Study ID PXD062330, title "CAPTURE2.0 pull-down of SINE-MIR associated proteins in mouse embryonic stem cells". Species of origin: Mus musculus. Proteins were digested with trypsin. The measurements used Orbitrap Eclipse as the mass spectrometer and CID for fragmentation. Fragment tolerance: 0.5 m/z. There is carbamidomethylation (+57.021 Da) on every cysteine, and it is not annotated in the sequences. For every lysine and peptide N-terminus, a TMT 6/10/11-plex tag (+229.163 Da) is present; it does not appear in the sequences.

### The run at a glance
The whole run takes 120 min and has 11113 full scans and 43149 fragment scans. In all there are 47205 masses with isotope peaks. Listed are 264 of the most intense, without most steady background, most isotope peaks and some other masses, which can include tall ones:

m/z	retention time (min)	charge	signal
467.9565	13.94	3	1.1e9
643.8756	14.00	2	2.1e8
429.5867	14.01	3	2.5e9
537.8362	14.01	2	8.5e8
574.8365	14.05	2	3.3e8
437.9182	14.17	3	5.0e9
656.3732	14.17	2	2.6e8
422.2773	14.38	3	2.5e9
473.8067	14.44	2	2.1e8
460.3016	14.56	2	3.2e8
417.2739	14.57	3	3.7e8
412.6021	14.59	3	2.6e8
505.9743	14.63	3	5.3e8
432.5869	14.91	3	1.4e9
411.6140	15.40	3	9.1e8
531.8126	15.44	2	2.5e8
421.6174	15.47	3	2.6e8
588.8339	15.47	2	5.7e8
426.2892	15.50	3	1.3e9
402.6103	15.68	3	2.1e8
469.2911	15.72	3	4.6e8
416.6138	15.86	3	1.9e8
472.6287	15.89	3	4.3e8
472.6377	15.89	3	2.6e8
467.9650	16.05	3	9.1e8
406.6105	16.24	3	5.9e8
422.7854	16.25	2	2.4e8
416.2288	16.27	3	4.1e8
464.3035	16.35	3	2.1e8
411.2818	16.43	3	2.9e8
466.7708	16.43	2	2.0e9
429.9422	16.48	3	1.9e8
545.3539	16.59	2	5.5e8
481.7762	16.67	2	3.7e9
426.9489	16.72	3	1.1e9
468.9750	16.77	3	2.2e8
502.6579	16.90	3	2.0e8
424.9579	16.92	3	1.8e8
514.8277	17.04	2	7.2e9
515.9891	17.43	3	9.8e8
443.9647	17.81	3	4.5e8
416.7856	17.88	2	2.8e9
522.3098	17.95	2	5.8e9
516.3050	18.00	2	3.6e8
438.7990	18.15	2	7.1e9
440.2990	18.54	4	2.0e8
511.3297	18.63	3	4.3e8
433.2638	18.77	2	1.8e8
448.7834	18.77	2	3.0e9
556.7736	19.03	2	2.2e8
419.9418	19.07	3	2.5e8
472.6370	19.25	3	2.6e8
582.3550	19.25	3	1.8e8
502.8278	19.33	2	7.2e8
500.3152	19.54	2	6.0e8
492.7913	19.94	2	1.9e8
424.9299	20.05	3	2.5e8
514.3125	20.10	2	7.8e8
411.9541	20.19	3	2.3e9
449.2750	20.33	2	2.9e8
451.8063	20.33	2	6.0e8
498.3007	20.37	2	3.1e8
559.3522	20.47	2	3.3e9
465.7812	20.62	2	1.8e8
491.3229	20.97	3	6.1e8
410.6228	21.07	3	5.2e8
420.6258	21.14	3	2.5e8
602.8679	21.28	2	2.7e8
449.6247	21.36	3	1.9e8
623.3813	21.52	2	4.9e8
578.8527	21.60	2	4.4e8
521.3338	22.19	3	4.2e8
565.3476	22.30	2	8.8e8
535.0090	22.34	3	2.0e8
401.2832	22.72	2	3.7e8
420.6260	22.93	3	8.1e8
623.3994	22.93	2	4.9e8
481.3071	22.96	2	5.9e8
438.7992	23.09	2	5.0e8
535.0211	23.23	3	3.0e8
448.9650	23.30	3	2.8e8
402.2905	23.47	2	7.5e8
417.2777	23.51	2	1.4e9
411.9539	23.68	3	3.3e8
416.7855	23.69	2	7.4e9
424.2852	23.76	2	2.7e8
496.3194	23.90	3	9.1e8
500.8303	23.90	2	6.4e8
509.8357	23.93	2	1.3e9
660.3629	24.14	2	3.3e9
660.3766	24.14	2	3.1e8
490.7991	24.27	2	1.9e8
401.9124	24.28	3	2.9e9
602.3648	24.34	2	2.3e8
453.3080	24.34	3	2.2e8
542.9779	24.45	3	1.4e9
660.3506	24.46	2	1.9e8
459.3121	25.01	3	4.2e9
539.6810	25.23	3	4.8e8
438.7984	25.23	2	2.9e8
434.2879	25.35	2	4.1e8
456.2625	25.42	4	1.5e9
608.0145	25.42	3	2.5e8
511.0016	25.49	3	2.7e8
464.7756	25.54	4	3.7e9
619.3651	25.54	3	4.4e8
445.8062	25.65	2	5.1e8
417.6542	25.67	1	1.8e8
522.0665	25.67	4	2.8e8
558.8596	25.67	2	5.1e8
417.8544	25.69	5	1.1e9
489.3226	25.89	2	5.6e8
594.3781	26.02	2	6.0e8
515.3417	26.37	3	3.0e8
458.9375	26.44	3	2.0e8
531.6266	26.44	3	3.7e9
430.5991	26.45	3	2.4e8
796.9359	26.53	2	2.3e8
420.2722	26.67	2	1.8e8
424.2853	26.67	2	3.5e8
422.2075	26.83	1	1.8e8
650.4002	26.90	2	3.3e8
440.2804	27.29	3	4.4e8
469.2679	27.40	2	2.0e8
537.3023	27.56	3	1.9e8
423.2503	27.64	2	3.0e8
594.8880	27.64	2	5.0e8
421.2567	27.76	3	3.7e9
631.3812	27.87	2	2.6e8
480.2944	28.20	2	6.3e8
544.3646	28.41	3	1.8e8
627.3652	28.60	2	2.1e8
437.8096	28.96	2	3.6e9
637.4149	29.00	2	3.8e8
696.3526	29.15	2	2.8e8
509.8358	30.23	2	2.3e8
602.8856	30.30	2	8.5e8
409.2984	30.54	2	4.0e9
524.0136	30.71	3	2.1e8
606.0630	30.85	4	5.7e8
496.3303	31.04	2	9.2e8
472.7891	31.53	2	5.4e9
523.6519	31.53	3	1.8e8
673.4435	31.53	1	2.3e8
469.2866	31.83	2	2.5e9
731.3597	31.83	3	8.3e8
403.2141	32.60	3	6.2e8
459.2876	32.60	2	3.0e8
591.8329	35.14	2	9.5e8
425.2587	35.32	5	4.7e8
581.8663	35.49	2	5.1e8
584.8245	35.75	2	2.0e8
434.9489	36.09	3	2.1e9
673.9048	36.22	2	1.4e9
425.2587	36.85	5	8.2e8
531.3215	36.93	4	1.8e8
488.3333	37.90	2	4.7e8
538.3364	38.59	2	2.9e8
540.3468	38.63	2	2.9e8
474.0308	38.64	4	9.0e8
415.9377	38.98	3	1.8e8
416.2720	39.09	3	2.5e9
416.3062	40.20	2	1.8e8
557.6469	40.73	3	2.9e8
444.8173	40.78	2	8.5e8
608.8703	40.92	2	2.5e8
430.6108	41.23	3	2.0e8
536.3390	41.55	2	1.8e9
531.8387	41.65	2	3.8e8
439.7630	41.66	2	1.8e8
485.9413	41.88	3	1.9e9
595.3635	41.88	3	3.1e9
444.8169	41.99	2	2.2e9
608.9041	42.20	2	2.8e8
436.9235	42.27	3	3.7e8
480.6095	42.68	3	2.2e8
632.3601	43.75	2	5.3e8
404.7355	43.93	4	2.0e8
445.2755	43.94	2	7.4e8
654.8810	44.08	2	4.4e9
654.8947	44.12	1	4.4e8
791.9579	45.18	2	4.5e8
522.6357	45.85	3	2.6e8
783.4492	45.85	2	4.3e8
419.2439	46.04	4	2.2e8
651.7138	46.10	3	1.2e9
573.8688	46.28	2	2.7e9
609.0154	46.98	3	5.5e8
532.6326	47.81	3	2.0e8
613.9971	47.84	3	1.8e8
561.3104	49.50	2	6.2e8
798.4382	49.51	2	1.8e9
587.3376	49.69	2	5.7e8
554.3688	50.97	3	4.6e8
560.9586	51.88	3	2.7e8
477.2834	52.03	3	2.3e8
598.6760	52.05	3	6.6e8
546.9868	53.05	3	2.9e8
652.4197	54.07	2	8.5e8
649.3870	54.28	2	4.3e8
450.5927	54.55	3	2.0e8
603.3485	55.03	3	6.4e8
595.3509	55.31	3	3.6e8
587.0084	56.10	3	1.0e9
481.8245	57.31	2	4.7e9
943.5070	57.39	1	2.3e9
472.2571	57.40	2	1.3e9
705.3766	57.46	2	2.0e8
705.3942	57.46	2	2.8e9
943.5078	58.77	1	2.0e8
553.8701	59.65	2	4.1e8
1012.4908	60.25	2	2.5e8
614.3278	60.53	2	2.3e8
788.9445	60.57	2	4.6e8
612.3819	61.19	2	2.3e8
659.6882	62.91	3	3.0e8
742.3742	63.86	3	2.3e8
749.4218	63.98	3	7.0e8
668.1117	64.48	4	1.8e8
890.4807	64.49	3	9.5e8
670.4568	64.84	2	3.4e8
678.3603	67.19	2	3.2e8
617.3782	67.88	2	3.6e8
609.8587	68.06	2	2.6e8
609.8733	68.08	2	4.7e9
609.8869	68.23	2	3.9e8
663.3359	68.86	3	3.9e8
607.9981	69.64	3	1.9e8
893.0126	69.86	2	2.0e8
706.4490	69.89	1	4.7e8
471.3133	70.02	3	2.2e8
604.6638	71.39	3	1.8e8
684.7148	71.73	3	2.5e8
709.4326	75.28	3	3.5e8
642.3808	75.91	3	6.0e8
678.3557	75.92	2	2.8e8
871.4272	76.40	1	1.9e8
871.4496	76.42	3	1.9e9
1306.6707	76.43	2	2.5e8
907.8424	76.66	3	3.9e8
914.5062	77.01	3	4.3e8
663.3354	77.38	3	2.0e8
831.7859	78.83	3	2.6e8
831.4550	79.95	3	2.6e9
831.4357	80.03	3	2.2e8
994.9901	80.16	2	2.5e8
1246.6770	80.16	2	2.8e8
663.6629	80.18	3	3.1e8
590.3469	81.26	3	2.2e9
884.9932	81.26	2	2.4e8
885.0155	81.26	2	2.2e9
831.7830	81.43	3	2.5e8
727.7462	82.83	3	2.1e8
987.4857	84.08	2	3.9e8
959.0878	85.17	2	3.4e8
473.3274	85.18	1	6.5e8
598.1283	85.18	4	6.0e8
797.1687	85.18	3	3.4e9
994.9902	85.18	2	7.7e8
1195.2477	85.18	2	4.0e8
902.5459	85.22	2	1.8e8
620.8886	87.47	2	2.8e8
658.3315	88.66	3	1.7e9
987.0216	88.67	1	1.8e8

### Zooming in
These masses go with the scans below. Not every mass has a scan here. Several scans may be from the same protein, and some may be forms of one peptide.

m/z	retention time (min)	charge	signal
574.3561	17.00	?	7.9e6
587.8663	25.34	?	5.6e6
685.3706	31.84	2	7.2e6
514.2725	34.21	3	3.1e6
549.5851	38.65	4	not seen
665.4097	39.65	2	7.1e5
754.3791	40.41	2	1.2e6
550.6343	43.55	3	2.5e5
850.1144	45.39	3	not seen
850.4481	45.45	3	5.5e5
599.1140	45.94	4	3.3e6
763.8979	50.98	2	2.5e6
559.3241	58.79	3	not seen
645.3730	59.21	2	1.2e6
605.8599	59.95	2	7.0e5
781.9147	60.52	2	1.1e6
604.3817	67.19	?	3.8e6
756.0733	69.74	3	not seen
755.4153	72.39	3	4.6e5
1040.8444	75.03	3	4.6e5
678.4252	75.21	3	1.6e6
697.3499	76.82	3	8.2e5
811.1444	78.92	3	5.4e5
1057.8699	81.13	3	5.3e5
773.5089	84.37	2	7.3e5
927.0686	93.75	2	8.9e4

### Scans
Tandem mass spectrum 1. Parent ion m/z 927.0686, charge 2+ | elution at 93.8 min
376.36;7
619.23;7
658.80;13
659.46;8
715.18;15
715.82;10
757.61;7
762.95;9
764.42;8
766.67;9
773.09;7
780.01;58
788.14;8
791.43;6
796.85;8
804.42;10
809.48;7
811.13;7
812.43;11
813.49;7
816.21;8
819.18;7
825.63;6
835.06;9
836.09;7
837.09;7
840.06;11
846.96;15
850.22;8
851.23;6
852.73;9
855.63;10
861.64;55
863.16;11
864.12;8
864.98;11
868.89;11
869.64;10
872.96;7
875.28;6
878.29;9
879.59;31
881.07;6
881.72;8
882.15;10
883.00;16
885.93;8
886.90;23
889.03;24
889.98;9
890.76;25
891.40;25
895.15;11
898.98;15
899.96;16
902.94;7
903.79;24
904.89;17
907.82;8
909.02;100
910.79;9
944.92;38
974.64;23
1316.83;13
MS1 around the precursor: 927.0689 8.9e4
Interpretation: ELFFLPLGFALK - high
Source protein: DNA-directed RNA polymerase I subunit RPA2 (Polr1b, P70700)
Explained peaks: y(1) at 376.36, b(3) at 619.23, y(5) at 764.42, b(4) at 766.67, b(5)-H2O at 861.64, b(5) at 879.59, y(7) at 974.64

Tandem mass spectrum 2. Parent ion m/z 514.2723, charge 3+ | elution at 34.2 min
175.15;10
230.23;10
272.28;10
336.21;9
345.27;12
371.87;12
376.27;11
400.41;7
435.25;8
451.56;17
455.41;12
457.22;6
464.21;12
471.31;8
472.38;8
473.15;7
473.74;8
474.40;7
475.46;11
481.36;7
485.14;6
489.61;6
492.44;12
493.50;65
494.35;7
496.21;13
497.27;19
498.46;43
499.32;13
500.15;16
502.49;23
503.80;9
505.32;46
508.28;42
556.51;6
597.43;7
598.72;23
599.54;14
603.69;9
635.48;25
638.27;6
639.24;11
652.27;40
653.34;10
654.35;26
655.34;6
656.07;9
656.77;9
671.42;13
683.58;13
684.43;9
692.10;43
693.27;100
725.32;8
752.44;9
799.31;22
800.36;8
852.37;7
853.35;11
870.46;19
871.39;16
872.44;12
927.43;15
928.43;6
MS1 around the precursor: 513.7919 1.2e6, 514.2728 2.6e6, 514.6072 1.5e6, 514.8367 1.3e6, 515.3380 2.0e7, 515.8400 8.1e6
Interpretation: DYSGFAGVSRPR - very high
Source protein: Bcl-2-associated transcription factor 1 (Bclaf1, Q8K019)
Explained peaks: y(1) at 175.15, y(2) at 272.28, y(6)^2+ at 336.21, b(1) or y(10)^3+ at 345.27, y(7)^2+ at 371.87, b(7)-H2O^2+ at 455.41, b(7)^2+ at 464.21, y(9)^2+ at 473.74, y(4)-H2O at 497.27, b(2) at 508.28, y(5)-NH3 at 597.43, y(11)^2+ at 598.72, b(10)^2+ at 635.48, b(4) at 652.27, b(4) iso1 at 653.34, y(6)-NH3 at 654.35, y(6)-NH3 iso1 at 655.34, y(6) at 671.42, b(5) at 799.31, b(5) iso1 at 800.36, b(6)-H2O at 852.37, b(6) at 870.46, b(7) at 927.43, b(7) iso1 at 928.43

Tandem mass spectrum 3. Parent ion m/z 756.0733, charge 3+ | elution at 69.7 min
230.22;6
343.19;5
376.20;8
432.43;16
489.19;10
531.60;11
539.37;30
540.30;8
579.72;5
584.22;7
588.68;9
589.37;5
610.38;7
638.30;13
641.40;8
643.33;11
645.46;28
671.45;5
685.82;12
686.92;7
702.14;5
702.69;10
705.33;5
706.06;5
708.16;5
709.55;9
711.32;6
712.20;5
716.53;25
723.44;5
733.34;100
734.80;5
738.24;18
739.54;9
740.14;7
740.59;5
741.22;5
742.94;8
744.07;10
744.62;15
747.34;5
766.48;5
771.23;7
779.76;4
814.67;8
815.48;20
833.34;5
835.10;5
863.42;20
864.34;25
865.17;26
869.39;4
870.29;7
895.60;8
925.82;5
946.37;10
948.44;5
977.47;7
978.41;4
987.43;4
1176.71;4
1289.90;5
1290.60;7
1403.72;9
Interpretation: AADFAQDIDINPGAVYK - very high
Source protein: Zinc finger protein 462 (Znf462, B1AWL2)
Explained peaks: y(1) at 376.20, y(6)^2+ at 432.43, y(7)^2+ at 489.19, b(8)^2+ at 531.60, y(2) at 539.37, y(2) iso1 at 540.30, b(9)^2+ at 588.68, y(3) at 638.30, b(10)^2+ at 645.46, b(11)^2+ at 702.69, b(5) at 705.33, y(4) at 709.55, y(5) at 766.48, b(6) at 833.34, y(6) at 863.42, b(15)^2+ at 864.34, b(16)^2+ at 946.37, b(7) at 948.44, y(7) at 977.47, y(7) iso1 at 978.41, b(9) at 1176.71, b(11) at 1403.72

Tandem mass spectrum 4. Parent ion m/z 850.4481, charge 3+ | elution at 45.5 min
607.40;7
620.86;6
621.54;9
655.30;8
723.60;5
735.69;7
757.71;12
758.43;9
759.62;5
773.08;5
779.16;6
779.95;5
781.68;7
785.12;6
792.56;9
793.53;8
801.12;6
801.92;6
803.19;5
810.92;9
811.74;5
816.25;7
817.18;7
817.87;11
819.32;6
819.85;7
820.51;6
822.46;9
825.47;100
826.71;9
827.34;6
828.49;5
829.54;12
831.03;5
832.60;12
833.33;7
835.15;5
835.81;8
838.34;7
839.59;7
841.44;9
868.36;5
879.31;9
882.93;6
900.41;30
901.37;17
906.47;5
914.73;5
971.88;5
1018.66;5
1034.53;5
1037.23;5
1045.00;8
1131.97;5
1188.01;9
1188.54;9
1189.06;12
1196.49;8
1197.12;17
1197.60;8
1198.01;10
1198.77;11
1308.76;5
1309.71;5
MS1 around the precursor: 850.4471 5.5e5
Interpretation: not identified

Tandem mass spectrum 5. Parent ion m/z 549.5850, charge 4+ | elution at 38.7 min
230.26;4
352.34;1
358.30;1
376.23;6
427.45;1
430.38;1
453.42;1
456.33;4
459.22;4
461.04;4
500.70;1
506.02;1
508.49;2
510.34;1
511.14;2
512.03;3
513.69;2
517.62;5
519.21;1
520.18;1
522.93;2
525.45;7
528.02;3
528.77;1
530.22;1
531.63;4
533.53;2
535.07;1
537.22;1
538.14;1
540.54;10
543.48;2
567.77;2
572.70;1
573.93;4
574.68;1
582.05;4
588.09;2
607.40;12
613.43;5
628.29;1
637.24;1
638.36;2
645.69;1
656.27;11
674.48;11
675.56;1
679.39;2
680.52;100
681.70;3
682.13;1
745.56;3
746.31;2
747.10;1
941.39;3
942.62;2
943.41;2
Interpretation: GFKEEIQKGDK - very high
Source protein: Bcl-2-associated transcription factor 1 (Bclaf1, Q8K019)
Explained peaks: y(1) at 376.23, y(5)^2+ at 517.62, b(5)^2+ at 525.45, y(6)^2+ at 573.93, b(10)^3+ at 607.40, y(7)^2+ at 638.36

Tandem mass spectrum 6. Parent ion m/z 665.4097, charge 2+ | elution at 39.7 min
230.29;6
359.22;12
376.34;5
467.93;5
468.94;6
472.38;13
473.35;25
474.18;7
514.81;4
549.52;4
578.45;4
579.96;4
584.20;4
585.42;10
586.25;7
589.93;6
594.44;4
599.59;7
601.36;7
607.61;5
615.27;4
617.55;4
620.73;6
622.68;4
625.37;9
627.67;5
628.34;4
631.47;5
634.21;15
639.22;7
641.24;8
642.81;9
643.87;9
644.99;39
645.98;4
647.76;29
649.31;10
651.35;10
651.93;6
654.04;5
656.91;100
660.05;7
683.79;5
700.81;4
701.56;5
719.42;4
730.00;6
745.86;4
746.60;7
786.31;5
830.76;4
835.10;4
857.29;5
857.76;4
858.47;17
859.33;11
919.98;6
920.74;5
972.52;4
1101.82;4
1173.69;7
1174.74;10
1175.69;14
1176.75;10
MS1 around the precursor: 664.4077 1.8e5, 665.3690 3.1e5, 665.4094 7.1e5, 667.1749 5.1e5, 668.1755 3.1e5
Interpretation: EILNSAPK - very high
Source protein: Zinc finger protein 462 (Znf462, B1AWL2)
Explained peaks: b(1) at 359.22, y(1) at 376.34, b(2) at 472.38, y(2) at 473.35, y(2) iso1 at 474.18, b(3) at 585.42, y(4) at 631.47, y(6) at 858.47, y(6) iso1 at 859.33

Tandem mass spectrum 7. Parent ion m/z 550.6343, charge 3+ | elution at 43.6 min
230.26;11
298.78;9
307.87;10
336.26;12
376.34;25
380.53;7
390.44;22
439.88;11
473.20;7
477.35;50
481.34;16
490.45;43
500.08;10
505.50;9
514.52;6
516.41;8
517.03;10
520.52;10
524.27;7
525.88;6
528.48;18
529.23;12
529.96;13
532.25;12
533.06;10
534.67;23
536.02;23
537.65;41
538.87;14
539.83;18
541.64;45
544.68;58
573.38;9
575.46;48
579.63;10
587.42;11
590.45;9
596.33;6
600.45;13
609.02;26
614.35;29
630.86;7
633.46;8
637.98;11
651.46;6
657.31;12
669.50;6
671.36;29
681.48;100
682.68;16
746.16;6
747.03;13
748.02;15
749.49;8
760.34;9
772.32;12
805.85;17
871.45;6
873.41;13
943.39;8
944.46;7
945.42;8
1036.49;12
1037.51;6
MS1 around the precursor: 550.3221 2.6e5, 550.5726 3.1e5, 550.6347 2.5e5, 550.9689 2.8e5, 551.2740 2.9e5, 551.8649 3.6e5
Interpretation: CPLCLYHTK - very high
Source protein: Zinc finger protein 462 (Znf462, B1AWL2)
Explained peaks: y(3)^2+ at 307.87, y(1) at 376.34, y(2) at 477.35, y(6)^2+ at 525.88, precursor-H2O^3+ at 544.68, b(7)^2+ at 587.42, y(3)-H2O at 596.33, b(3) at 600.45, y(3) at 614.35, y(8)^2+ at 630.86, b(8)^2+ at 637.98, b(4) at 760.34, b(5) at 873.41, b(6) at 1036.49, b(6) iso1 at 1037.51

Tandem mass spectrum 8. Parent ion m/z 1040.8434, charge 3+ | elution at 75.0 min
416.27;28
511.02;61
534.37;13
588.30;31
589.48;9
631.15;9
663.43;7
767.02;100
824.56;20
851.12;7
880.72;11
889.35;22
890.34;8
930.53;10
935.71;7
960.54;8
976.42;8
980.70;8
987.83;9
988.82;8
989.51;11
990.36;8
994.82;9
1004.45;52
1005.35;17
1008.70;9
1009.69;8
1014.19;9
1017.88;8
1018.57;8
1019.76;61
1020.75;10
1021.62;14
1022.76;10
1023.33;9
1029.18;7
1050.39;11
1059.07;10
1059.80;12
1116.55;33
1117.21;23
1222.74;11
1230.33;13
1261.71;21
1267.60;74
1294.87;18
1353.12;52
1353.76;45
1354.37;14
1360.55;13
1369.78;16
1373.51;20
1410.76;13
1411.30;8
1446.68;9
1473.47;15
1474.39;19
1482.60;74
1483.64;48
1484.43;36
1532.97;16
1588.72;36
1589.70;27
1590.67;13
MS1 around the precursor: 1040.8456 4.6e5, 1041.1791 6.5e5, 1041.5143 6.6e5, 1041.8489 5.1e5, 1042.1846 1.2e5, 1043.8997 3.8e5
Interpretation: ADGDWDDQEVLDYFSDKESAK - very high
Source protein: Bcl-2-associated transcription factor 1 (Bclaf1, Q8K019)
Explained peaks: b(2) at 416.27, y(5)^2+ at 511.02, y(3) at 534.37, b(4) at 588.30, b(4) iso1 at 589.48, y(4) at 663.43, y(9)^2+ at 767.02, y(10)^2+ at 824.56, b(6) at 889.35, b(6) iso1 at 890.34, y(12)^2+ at 930.53, a(7) at 976.42, b(7) at 1004.45, b(7) iso1 at 1005.35, y(14)^2+ at 1059.07, y(15)^2+ at 1116.55, y(7) at 1222.74, y(17)^2+ at 1267.60, y(19)^2+ at 1353.12, b(10) at 1360.55, y(8) at 1369.78, b(20)^2+ at 1373.51, y(20)^2+ at 1410.76, y(9) at 1532.97, b(12) at 1588.72, b(12) iso1 at 1589.70

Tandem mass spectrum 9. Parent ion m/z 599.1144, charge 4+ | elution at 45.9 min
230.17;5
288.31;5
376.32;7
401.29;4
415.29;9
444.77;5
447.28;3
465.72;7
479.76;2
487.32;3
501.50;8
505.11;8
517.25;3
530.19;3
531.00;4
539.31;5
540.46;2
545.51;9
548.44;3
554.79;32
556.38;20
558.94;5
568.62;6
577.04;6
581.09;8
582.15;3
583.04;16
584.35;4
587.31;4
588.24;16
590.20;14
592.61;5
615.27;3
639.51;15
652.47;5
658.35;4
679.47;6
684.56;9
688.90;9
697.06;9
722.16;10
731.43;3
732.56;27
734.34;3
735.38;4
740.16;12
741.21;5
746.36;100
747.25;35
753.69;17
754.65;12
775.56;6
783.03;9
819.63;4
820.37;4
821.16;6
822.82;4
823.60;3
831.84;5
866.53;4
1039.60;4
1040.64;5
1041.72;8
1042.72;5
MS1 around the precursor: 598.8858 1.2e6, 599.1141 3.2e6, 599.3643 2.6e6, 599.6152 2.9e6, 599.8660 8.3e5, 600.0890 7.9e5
Interpretation: LKETAYIVERPSTAK - very high
Source protein: Bcl-2-associated transcription factor 1 (Bclaf1, Q8K019)
Explained peaks: y(1) at 376.32, b(3)^2+ at 415.29, y(2) at 447.28, y(3) at 548.44, b(10)^3+ at 554.79, y(8)^2+ at 558.94, b(6)^2+ at 583.04, b(7)^2+ at 639.51, y(14)^3+ at 684.56, b(8)^2+ at 688.90, y(10)^2+ at 697.06, y(5) or y(11)^2+ at 732.56, b(9)^2+ at 753.69, y(12)^2+ at 783.03

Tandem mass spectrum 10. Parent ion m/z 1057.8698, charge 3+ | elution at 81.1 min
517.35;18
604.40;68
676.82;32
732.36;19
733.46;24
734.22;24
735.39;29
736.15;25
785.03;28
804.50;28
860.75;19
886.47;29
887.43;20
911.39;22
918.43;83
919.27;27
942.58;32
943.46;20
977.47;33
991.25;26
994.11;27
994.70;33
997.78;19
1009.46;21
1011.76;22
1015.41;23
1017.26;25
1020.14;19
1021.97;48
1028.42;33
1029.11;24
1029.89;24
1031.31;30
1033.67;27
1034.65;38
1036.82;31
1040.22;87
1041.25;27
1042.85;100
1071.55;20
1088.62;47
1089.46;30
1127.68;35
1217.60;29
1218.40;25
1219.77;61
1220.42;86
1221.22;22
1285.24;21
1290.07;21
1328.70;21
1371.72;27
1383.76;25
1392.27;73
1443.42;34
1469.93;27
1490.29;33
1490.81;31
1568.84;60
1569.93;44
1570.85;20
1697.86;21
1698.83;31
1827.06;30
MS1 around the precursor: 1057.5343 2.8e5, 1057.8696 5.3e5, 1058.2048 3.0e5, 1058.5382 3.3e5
Interpretation: INNAMIFSSYVVEQQEGLNAESQTLR as its M+1 isotope - very high
Source protein: Zinc finger protein 462 (Znf462, B1AWL2)
Explained peaks: y(4) at 517.35, y(5) at 604.40, y(6) at 733.46, b(11)^2+ at 735.39, b(12)^2+ at 785.03, y(7) at 804.50, b(6) at 886.47, b(6) iso1 at 887.43, y(8) at 918.43, y(8) iso1 at 919.27, b(15)^2+ at 977.47, b(7) at 1033.67, y(10)-NH3 at 1071.55, y(10) at 1088.62, y(10) iso1 at 1089.46, y(11) at 1217.60, b(20)^2+ at 1219.77, y(12)-NH3 at 1328.70, b(12) at 1568.84, b(12) iso1 at 1569.93, b(13) at 1697.86

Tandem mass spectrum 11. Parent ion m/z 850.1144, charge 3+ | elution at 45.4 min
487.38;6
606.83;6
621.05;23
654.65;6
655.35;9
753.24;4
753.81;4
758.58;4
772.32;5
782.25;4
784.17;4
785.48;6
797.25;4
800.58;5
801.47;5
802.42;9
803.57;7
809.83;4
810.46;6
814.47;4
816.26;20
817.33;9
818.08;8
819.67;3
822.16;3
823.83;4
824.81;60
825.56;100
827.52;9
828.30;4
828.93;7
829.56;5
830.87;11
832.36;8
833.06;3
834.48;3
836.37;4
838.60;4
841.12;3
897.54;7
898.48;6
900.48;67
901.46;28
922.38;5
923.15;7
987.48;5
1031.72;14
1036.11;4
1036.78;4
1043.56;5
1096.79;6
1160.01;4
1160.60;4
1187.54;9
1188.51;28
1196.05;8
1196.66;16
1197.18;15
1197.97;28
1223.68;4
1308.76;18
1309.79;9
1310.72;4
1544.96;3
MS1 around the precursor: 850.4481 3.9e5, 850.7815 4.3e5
Interpretation: GAEGLQDSPRPPAPLQLNSSER - very high
Source protein: Zinc finger protein 462 (Znf462, B1AWL2)
Explained peaks: b(3) at 487.38, b(10)^2+ at 621.05, b(6) at 785.48, b(14)^2+ at 802.42, y(15)^2+ at 824.81, b(7) at 900.48, b(7) iso1 at 901.46, b(8) at 987.48, y(19)^2+ at 1031.72, b(18)^2+ at 1036.11, y(9) at 1043.56, b(21)^2+ at 1187.54, b(10)-NH3 at 1223.68, y(12) at 1308.76, y(12) iso1 at 1309.79

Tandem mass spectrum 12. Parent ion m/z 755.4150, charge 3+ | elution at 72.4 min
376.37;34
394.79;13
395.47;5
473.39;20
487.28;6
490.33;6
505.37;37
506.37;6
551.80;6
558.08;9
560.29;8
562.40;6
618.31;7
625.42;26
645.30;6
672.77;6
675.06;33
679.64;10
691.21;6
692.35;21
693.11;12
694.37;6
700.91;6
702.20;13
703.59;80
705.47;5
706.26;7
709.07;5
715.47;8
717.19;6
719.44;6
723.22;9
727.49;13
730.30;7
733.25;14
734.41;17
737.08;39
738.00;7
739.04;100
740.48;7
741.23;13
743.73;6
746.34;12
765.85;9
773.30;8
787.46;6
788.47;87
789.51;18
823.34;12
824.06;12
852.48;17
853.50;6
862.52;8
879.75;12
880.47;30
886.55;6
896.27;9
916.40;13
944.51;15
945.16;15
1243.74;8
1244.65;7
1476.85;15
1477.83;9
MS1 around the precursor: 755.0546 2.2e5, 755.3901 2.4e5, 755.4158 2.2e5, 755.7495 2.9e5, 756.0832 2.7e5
Interpretation: GSALSQLSFEVGAPMSPK - very high
Source protein: Zinc finger protein 462 (Znf462, B1AWL2)
Explained peaks: y(1) at 376.37, y(5)^2+ at 394.79, y(2) at 473.39, b(9)-H2O^2+ at 551.80, y(3) at 560.29, b(10)^2+ at 625.42, b(5) at 645.30, b(11)^2+ at 675.06, b(12)-H2O^2+ at 694.37, b(12)^2+ at 703.59, b(13)^2+ at 739.04, y(12)^2+ at 746.34, b(14)^2+ at 787.46, y(5) at 788.47, y(5) iso1 at 789.51, b(7) at 886.55, b(17)^2+ at 945.16, b(13) at 1476.85, b(13) iso1 at 1477.83

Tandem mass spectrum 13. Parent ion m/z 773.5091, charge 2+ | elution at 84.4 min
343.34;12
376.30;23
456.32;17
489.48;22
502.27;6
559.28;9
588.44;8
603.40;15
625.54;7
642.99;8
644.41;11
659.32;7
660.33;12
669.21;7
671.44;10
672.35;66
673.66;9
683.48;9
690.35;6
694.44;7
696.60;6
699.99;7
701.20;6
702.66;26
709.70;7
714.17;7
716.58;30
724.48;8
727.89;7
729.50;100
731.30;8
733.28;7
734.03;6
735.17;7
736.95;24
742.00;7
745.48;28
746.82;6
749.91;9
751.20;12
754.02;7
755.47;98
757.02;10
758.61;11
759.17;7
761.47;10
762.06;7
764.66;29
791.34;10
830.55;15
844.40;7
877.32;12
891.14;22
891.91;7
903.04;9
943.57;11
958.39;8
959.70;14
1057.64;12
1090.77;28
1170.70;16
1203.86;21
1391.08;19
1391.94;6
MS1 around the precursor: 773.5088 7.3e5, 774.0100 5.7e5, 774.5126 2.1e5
Interpretation: LIFLQNVIK - very high
Source protein: Integrator complex subunit 6 (Ints6, Q6PCM2)
Explained peaks: b(1) at 343.34, y(1) at 376.30, b(2) at 456.32, y(2) at 489.48, y(3) at 588.44, b(3) at 603.40, y(4) at 702.66, b(4) at 716.58, precursor-H2O^2+ at 764.66, y(5) at 830.55, b(5) at 844.40, y(6) at 943.57, b(6) at 958.39, b(7) at 1057.64, y(7) at 1090.77, b(8) at 1170.70, y(8) at 1203.86

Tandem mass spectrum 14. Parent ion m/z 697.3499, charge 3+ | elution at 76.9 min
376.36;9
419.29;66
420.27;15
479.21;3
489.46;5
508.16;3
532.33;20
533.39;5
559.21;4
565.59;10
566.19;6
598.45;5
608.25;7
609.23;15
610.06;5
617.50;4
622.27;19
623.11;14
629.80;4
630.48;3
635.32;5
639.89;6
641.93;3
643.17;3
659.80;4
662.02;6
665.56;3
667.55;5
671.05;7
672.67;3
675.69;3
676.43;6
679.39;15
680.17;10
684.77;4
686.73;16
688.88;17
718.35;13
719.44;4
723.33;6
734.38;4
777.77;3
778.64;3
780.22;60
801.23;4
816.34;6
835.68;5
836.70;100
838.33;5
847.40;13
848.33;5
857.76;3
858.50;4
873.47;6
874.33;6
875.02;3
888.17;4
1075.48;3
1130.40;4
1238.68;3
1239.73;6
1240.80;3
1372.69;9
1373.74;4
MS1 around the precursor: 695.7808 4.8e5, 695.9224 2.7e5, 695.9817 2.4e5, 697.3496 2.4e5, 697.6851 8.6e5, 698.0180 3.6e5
Interpretation: AEAEGEAQDIEWLPFR - very high
Source protein: a variant or close relative of Zinc finger protein 462 (Znf462, B1AWL2)
Explained peaks: y(3) at 419.29, y(3) iso1 at 420.27, y(4) at 532.33, y(4) iso1 at 533.39, b(9)^2+ at 565.59, b(10)^2+ at 622.27, b(11)^2+ at 686.73, y(5) at 718.35, y(5) iso1 at 719.44, b(12)^2+ at 780.22, b(6) at 816.34, b(13)^2+ at 836.70, y(6) at 847.40, y(6) iso1 at 848.33, y(8) at 1075.48, b(9) at 1130.40, b(11) at 1372.69, b(11) iso1 at 1373.74

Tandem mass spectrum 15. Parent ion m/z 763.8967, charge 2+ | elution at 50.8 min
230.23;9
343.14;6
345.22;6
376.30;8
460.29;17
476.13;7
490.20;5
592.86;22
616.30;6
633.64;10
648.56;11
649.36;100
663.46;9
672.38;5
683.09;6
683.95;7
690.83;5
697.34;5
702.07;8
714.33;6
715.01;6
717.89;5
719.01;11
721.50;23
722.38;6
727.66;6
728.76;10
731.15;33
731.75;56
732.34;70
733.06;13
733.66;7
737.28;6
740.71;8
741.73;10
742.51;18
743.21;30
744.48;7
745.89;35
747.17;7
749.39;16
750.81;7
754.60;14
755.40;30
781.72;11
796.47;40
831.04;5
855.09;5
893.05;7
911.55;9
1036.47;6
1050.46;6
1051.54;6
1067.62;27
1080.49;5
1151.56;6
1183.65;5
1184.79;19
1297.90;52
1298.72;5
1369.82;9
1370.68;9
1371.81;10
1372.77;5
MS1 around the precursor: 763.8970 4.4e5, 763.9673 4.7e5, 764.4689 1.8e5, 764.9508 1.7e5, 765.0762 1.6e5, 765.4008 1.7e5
Interpretation: DDGVDYWAK - very high
Source protein: Bcl-2-associated transcription factor 1 (Bclaf1, Q8K019)
Explained peaks: b(1) at 345.22, y(1) at 376.30, b(2) at 460.29, b(4) at 616.30, y(3) at 633.64, b(5) at 731.15, y(4) at 796.47, y(5) at 911.55, y(7)-NH3 at 1050.46, y(7) at 1067.62, b(7) at 1080.49, b(8) at 1151.56

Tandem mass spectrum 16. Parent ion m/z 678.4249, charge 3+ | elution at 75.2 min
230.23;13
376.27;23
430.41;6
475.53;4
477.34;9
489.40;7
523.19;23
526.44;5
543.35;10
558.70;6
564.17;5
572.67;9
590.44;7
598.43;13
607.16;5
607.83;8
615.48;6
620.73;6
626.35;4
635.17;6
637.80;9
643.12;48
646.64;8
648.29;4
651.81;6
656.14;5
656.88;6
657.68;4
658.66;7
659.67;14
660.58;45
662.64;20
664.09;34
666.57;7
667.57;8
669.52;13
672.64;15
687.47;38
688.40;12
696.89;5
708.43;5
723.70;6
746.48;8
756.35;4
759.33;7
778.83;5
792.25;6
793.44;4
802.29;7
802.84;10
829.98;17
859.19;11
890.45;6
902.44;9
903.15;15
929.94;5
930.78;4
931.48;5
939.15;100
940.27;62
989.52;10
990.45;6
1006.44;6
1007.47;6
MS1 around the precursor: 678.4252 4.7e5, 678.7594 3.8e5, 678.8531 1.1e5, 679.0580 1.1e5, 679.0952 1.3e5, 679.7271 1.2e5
Interpretation: SILESMVKPLTK - very high
Source protein: Zinc finger protein 462 (Znf462, B1AWL2)
Explained peaks: y(1) at 376.27, b(2) at 430.41, y(2) at 477.34, b(3) at 543.35, y(6)^2+ at 572.67, y(3) at 590.44, y(7)^2+ at 637.80, y(4)-H2O at 669.52, y(4) at 687.47, y(4) iso1 at 688.40, y(10)^2+ at 802.84, b(11)^2+ at 829.98, y(11)^2+ at 859.19, b(6) at 890.45, b(7) at 989.52, b(7) iso1 at 990.45

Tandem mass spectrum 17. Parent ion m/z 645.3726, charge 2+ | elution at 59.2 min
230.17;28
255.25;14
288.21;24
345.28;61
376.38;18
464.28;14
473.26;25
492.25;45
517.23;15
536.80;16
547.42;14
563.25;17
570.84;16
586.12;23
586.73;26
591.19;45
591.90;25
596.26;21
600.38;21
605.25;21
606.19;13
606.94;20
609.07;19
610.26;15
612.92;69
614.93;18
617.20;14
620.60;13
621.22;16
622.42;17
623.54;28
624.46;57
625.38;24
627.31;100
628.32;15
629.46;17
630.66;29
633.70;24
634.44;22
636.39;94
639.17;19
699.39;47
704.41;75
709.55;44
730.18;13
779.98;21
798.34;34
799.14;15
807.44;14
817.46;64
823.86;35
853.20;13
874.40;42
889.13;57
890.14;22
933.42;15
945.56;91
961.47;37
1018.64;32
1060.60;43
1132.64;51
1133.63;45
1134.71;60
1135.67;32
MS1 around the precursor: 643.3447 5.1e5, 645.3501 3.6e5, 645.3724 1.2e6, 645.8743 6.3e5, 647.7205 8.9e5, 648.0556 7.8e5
Interpretation: DFVILGSGPR - very high
Source protein: Zinc finger protein 462 (Znf462, B1AWL2)
Explained peaks: b(1) at 345.28, a(2) at 464.28, y(5) at 473.26, b(2) at 492.25, a(3) at 563.25, y(6) at 586.12, b(3) at 591.19, precursor-H2O^2+ at 636.39, y(7) at 699.39, b(4) at 704.41, y(8) at 798.34, b(5) at 817.46, b(6) at 874.40, y(9) at 945.56, b(7) at 961.47, b(8) at 1018.64

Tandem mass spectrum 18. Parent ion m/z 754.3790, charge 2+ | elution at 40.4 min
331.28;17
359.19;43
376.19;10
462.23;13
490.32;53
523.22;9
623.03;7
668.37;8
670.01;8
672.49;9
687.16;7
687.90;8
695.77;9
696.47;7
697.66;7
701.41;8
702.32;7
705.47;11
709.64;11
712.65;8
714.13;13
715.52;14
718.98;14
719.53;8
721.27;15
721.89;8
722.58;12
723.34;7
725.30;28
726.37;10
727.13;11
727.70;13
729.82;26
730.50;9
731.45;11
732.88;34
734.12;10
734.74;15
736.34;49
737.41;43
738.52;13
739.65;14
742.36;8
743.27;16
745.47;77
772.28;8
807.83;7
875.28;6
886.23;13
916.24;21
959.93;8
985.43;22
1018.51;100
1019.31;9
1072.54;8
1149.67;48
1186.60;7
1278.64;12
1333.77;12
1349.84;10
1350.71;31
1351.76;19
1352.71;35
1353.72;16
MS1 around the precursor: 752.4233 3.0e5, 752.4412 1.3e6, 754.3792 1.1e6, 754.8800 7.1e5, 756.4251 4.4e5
Interpretation: EMPNANVSNFR - very high
Source protein: Zinc finger protein 462 (Znf462, B1AWL2)
Explained peaks: a(1) at 331.28, b(1) at 359.19, a(2) at 462.23, b(2) at 490.32, y(4) at 523.22, b(4) at 701.41, y(6) at 736.34, precursor-H2O^2+ at 745.47, b(5) at 772.28, b(7) at 985.43, y(9) at 1018.51, y(9) iso1 at 1019.31, b(8) at 1072.54, y(10) at 1149.67, b(9) at 1186.60, b(10) at 1333.77

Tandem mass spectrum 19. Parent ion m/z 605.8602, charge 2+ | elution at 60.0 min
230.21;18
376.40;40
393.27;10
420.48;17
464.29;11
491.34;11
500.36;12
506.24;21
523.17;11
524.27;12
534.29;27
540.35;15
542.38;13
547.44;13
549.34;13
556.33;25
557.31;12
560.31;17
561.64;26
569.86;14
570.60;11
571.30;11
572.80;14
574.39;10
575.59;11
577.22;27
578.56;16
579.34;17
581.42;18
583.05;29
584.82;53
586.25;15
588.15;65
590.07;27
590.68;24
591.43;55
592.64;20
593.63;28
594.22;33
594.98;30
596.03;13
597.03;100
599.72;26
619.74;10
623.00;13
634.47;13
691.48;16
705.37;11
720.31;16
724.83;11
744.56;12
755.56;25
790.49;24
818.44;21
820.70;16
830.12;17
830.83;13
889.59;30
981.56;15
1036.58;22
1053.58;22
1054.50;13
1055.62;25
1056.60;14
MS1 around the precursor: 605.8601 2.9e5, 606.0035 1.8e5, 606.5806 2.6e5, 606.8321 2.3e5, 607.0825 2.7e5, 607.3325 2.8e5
Interpretation: YLQGVVFR - very high
Source protein: Zinc finger protein 462 (Znf462, B1AWL2)
Explained peaks: b(1) at 393.27, b(2) at 506.24, y(5)-NH3 at 560.31, y(5) at 577.22, precursor-H2O^2+ at 597.03, b(3) at 634.47, b(4) at 691.48, y(6) at 705.37, b(5) at 790.49, y(7) at 818.44, b(6) at 889.59, b(7) at 1036.58

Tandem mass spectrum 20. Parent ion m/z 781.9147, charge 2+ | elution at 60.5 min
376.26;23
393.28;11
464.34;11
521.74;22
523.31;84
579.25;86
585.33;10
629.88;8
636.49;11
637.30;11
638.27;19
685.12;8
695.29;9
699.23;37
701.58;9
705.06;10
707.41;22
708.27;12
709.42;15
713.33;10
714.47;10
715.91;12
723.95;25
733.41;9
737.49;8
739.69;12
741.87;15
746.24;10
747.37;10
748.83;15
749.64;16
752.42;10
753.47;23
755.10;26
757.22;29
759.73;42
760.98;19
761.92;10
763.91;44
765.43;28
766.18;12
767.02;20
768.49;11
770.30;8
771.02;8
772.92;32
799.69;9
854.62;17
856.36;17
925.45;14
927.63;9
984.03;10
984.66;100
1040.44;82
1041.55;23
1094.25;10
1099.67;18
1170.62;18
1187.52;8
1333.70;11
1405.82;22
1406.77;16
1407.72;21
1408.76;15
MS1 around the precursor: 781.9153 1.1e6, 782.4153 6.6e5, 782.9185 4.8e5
Interpretation: YADGAFADFK - very high
Source protein: Zinc finger protein 462 (Znf462, B1AWL2)
Explained peaks: y(1) at 376.26, b(1) at 393.28, b(2) at 464.34, y(2) at 523.31, b(3) at 579.25, b(4) at 636.49, y(3) at 638.27, b(5) at 707.41, b(5) iso1 at 708.27, y(4) at 709.42, precursor-H2O^2+ at 772.92, b(6) at 854.62, y(5) at 856.36, b(7) at 925.45, y(6) at 927.63, y(7) at 984.66, b(8) at 1040.44, b(8) iso1 at 1041.55, y(8) at 1099.67, y(9) at 1170.62, b(9) at 1187.52

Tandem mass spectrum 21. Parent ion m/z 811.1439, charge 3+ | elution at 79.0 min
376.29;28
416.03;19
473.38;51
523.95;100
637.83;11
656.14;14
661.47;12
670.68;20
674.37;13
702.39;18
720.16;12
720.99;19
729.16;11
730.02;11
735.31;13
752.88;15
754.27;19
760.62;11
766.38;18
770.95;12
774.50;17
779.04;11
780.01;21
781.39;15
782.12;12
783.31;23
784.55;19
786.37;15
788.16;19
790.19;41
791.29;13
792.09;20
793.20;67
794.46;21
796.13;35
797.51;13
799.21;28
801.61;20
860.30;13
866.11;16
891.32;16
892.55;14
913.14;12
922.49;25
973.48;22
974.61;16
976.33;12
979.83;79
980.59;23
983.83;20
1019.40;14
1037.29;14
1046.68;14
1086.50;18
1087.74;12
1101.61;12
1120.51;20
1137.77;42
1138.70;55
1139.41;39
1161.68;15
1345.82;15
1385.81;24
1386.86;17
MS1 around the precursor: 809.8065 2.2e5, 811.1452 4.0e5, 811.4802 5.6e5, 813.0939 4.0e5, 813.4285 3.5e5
Interpretation: ETLESALIALDSEKPK - very high
Source protein: Histone-lysine N-methyltransferase EHMT1 (Ehmt1, Q5DW34)
Explained peaks: y(1) at 376.29, y(3)^2+ at 416.03, y(2) at 473.38, y(5)^2+ at 523.95, b(4) at 702.39, y(10)^2+ at 786.37, b(13)^2+ at 801.61, b(6) at 860.30, b(7) at 973.48, b(7) iso1 at 974.61, b(14)^2+ at 979.83, y(15)^2+ at 1037.29, y(5) at 1046.68, b(8) at 1086.50, y(6) at 1161.68, y(8) at 1345.82, b(11) at 1385.81, b(11) iso1 at 1386.86

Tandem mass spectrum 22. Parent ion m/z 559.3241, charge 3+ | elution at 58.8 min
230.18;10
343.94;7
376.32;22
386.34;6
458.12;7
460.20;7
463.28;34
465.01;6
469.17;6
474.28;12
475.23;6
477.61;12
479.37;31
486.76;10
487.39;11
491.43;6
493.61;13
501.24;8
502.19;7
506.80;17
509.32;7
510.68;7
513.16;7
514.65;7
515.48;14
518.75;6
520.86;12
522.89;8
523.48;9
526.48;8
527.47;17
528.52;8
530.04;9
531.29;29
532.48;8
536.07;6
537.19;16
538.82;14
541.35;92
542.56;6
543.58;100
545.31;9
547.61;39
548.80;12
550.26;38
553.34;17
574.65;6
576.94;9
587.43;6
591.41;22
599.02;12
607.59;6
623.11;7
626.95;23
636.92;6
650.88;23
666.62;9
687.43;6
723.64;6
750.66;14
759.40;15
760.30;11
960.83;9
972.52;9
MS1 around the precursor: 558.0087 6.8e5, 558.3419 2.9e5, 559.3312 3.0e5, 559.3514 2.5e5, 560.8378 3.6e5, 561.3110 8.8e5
Interpretation: IDEIASNLQSK - very high
Source protein: Zinc finger protein 462 (Znf462, B1AWL2)
Explained peaks: y(1) at 376.32, b(5)^2+ at 386.34, b(2) at 458.12, y(2) at 463.28, b(7)^2+ at 486.76, b(8)^2+ at 543.58, y(8)^2+ at 545.31, b(3) at 587.43, y(3) at 591.41, b(9)^2+ at 607.59, b(10)^2+ at 650.88, y(4)-NH3 at 687.43, b(7) at 972.52

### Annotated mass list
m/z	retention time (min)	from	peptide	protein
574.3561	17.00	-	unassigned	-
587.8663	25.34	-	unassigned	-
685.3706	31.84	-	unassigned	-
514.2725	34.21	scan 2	DYSGFAGVSRPR	Bclaf1
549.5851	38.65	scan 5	GFKEEIQKGDK	Bclaf1
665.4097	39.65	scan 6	EILNSAPK	Znf462
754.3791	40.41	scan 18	EMPNANVSNFR	Znf462
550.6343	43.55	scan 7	CPLCLYHTK	Znf462
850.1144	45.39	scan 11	GAEGLQDSPRPPAPLQLNSSER	Znf462
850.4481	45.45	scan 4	unassigned	-
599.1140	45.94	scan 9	LKETAYIVERPSTAK	Bclaf1
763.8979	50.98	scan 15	DDGVDYWAK	Bclaf1
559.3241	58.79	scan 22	IDEIASNLQSK	Znf462
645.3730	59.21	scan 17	DFVILGSGPR	Znf462
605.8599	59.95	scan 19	YLQGVVFR	Znf462
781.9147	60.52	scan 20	YADGAFADFK	Znf462
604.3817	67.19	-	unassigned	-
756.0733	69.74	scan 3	AADFAQDIDINPGAVYK	Znf462
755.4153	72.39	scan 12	GSALSQLSFEVGAPMSPK	Znf462
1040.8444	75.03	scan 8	ADGDWDDQEVLDYFSDKESAK	Bclaf1
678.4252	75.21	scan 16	SILESMVKPLTK	Znf462
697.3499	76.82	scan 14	AEAEGEAQDIEWLPFR	a variant or close relative of Znf462
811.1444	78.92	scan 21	ETLESALIALDSEKPK	Ehmt1
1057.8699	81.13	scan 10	INNAMIFSSYVVEQQEGLNAESQTLR as its M+1 isotope	Znf462
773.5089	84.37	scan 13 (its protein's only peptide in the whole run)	LIFLQNVIK	Ints6 (rests on one peptide)
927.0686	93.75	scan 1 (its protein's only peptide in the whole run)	ELFFLPLGFALK	Polr1b (rests on one peptide)

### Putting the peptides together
- Scans 2, 5, 8, 9 and 15: 5 peptides of Bcl-2-associated transcription factor 1 (Bclaf1, Q8K019). These scans cover residues 369-389, 459-473, 672-682, 784-795 and 852-860 of its 919 residues.
- Scans 3, 6, 7, 10, 11, 12, 14, 16, 17, 18, 19, 20 and 22: 13 peptides of Zinc finger protein 462 (Znf462, B1AWL2) or of its close relatives.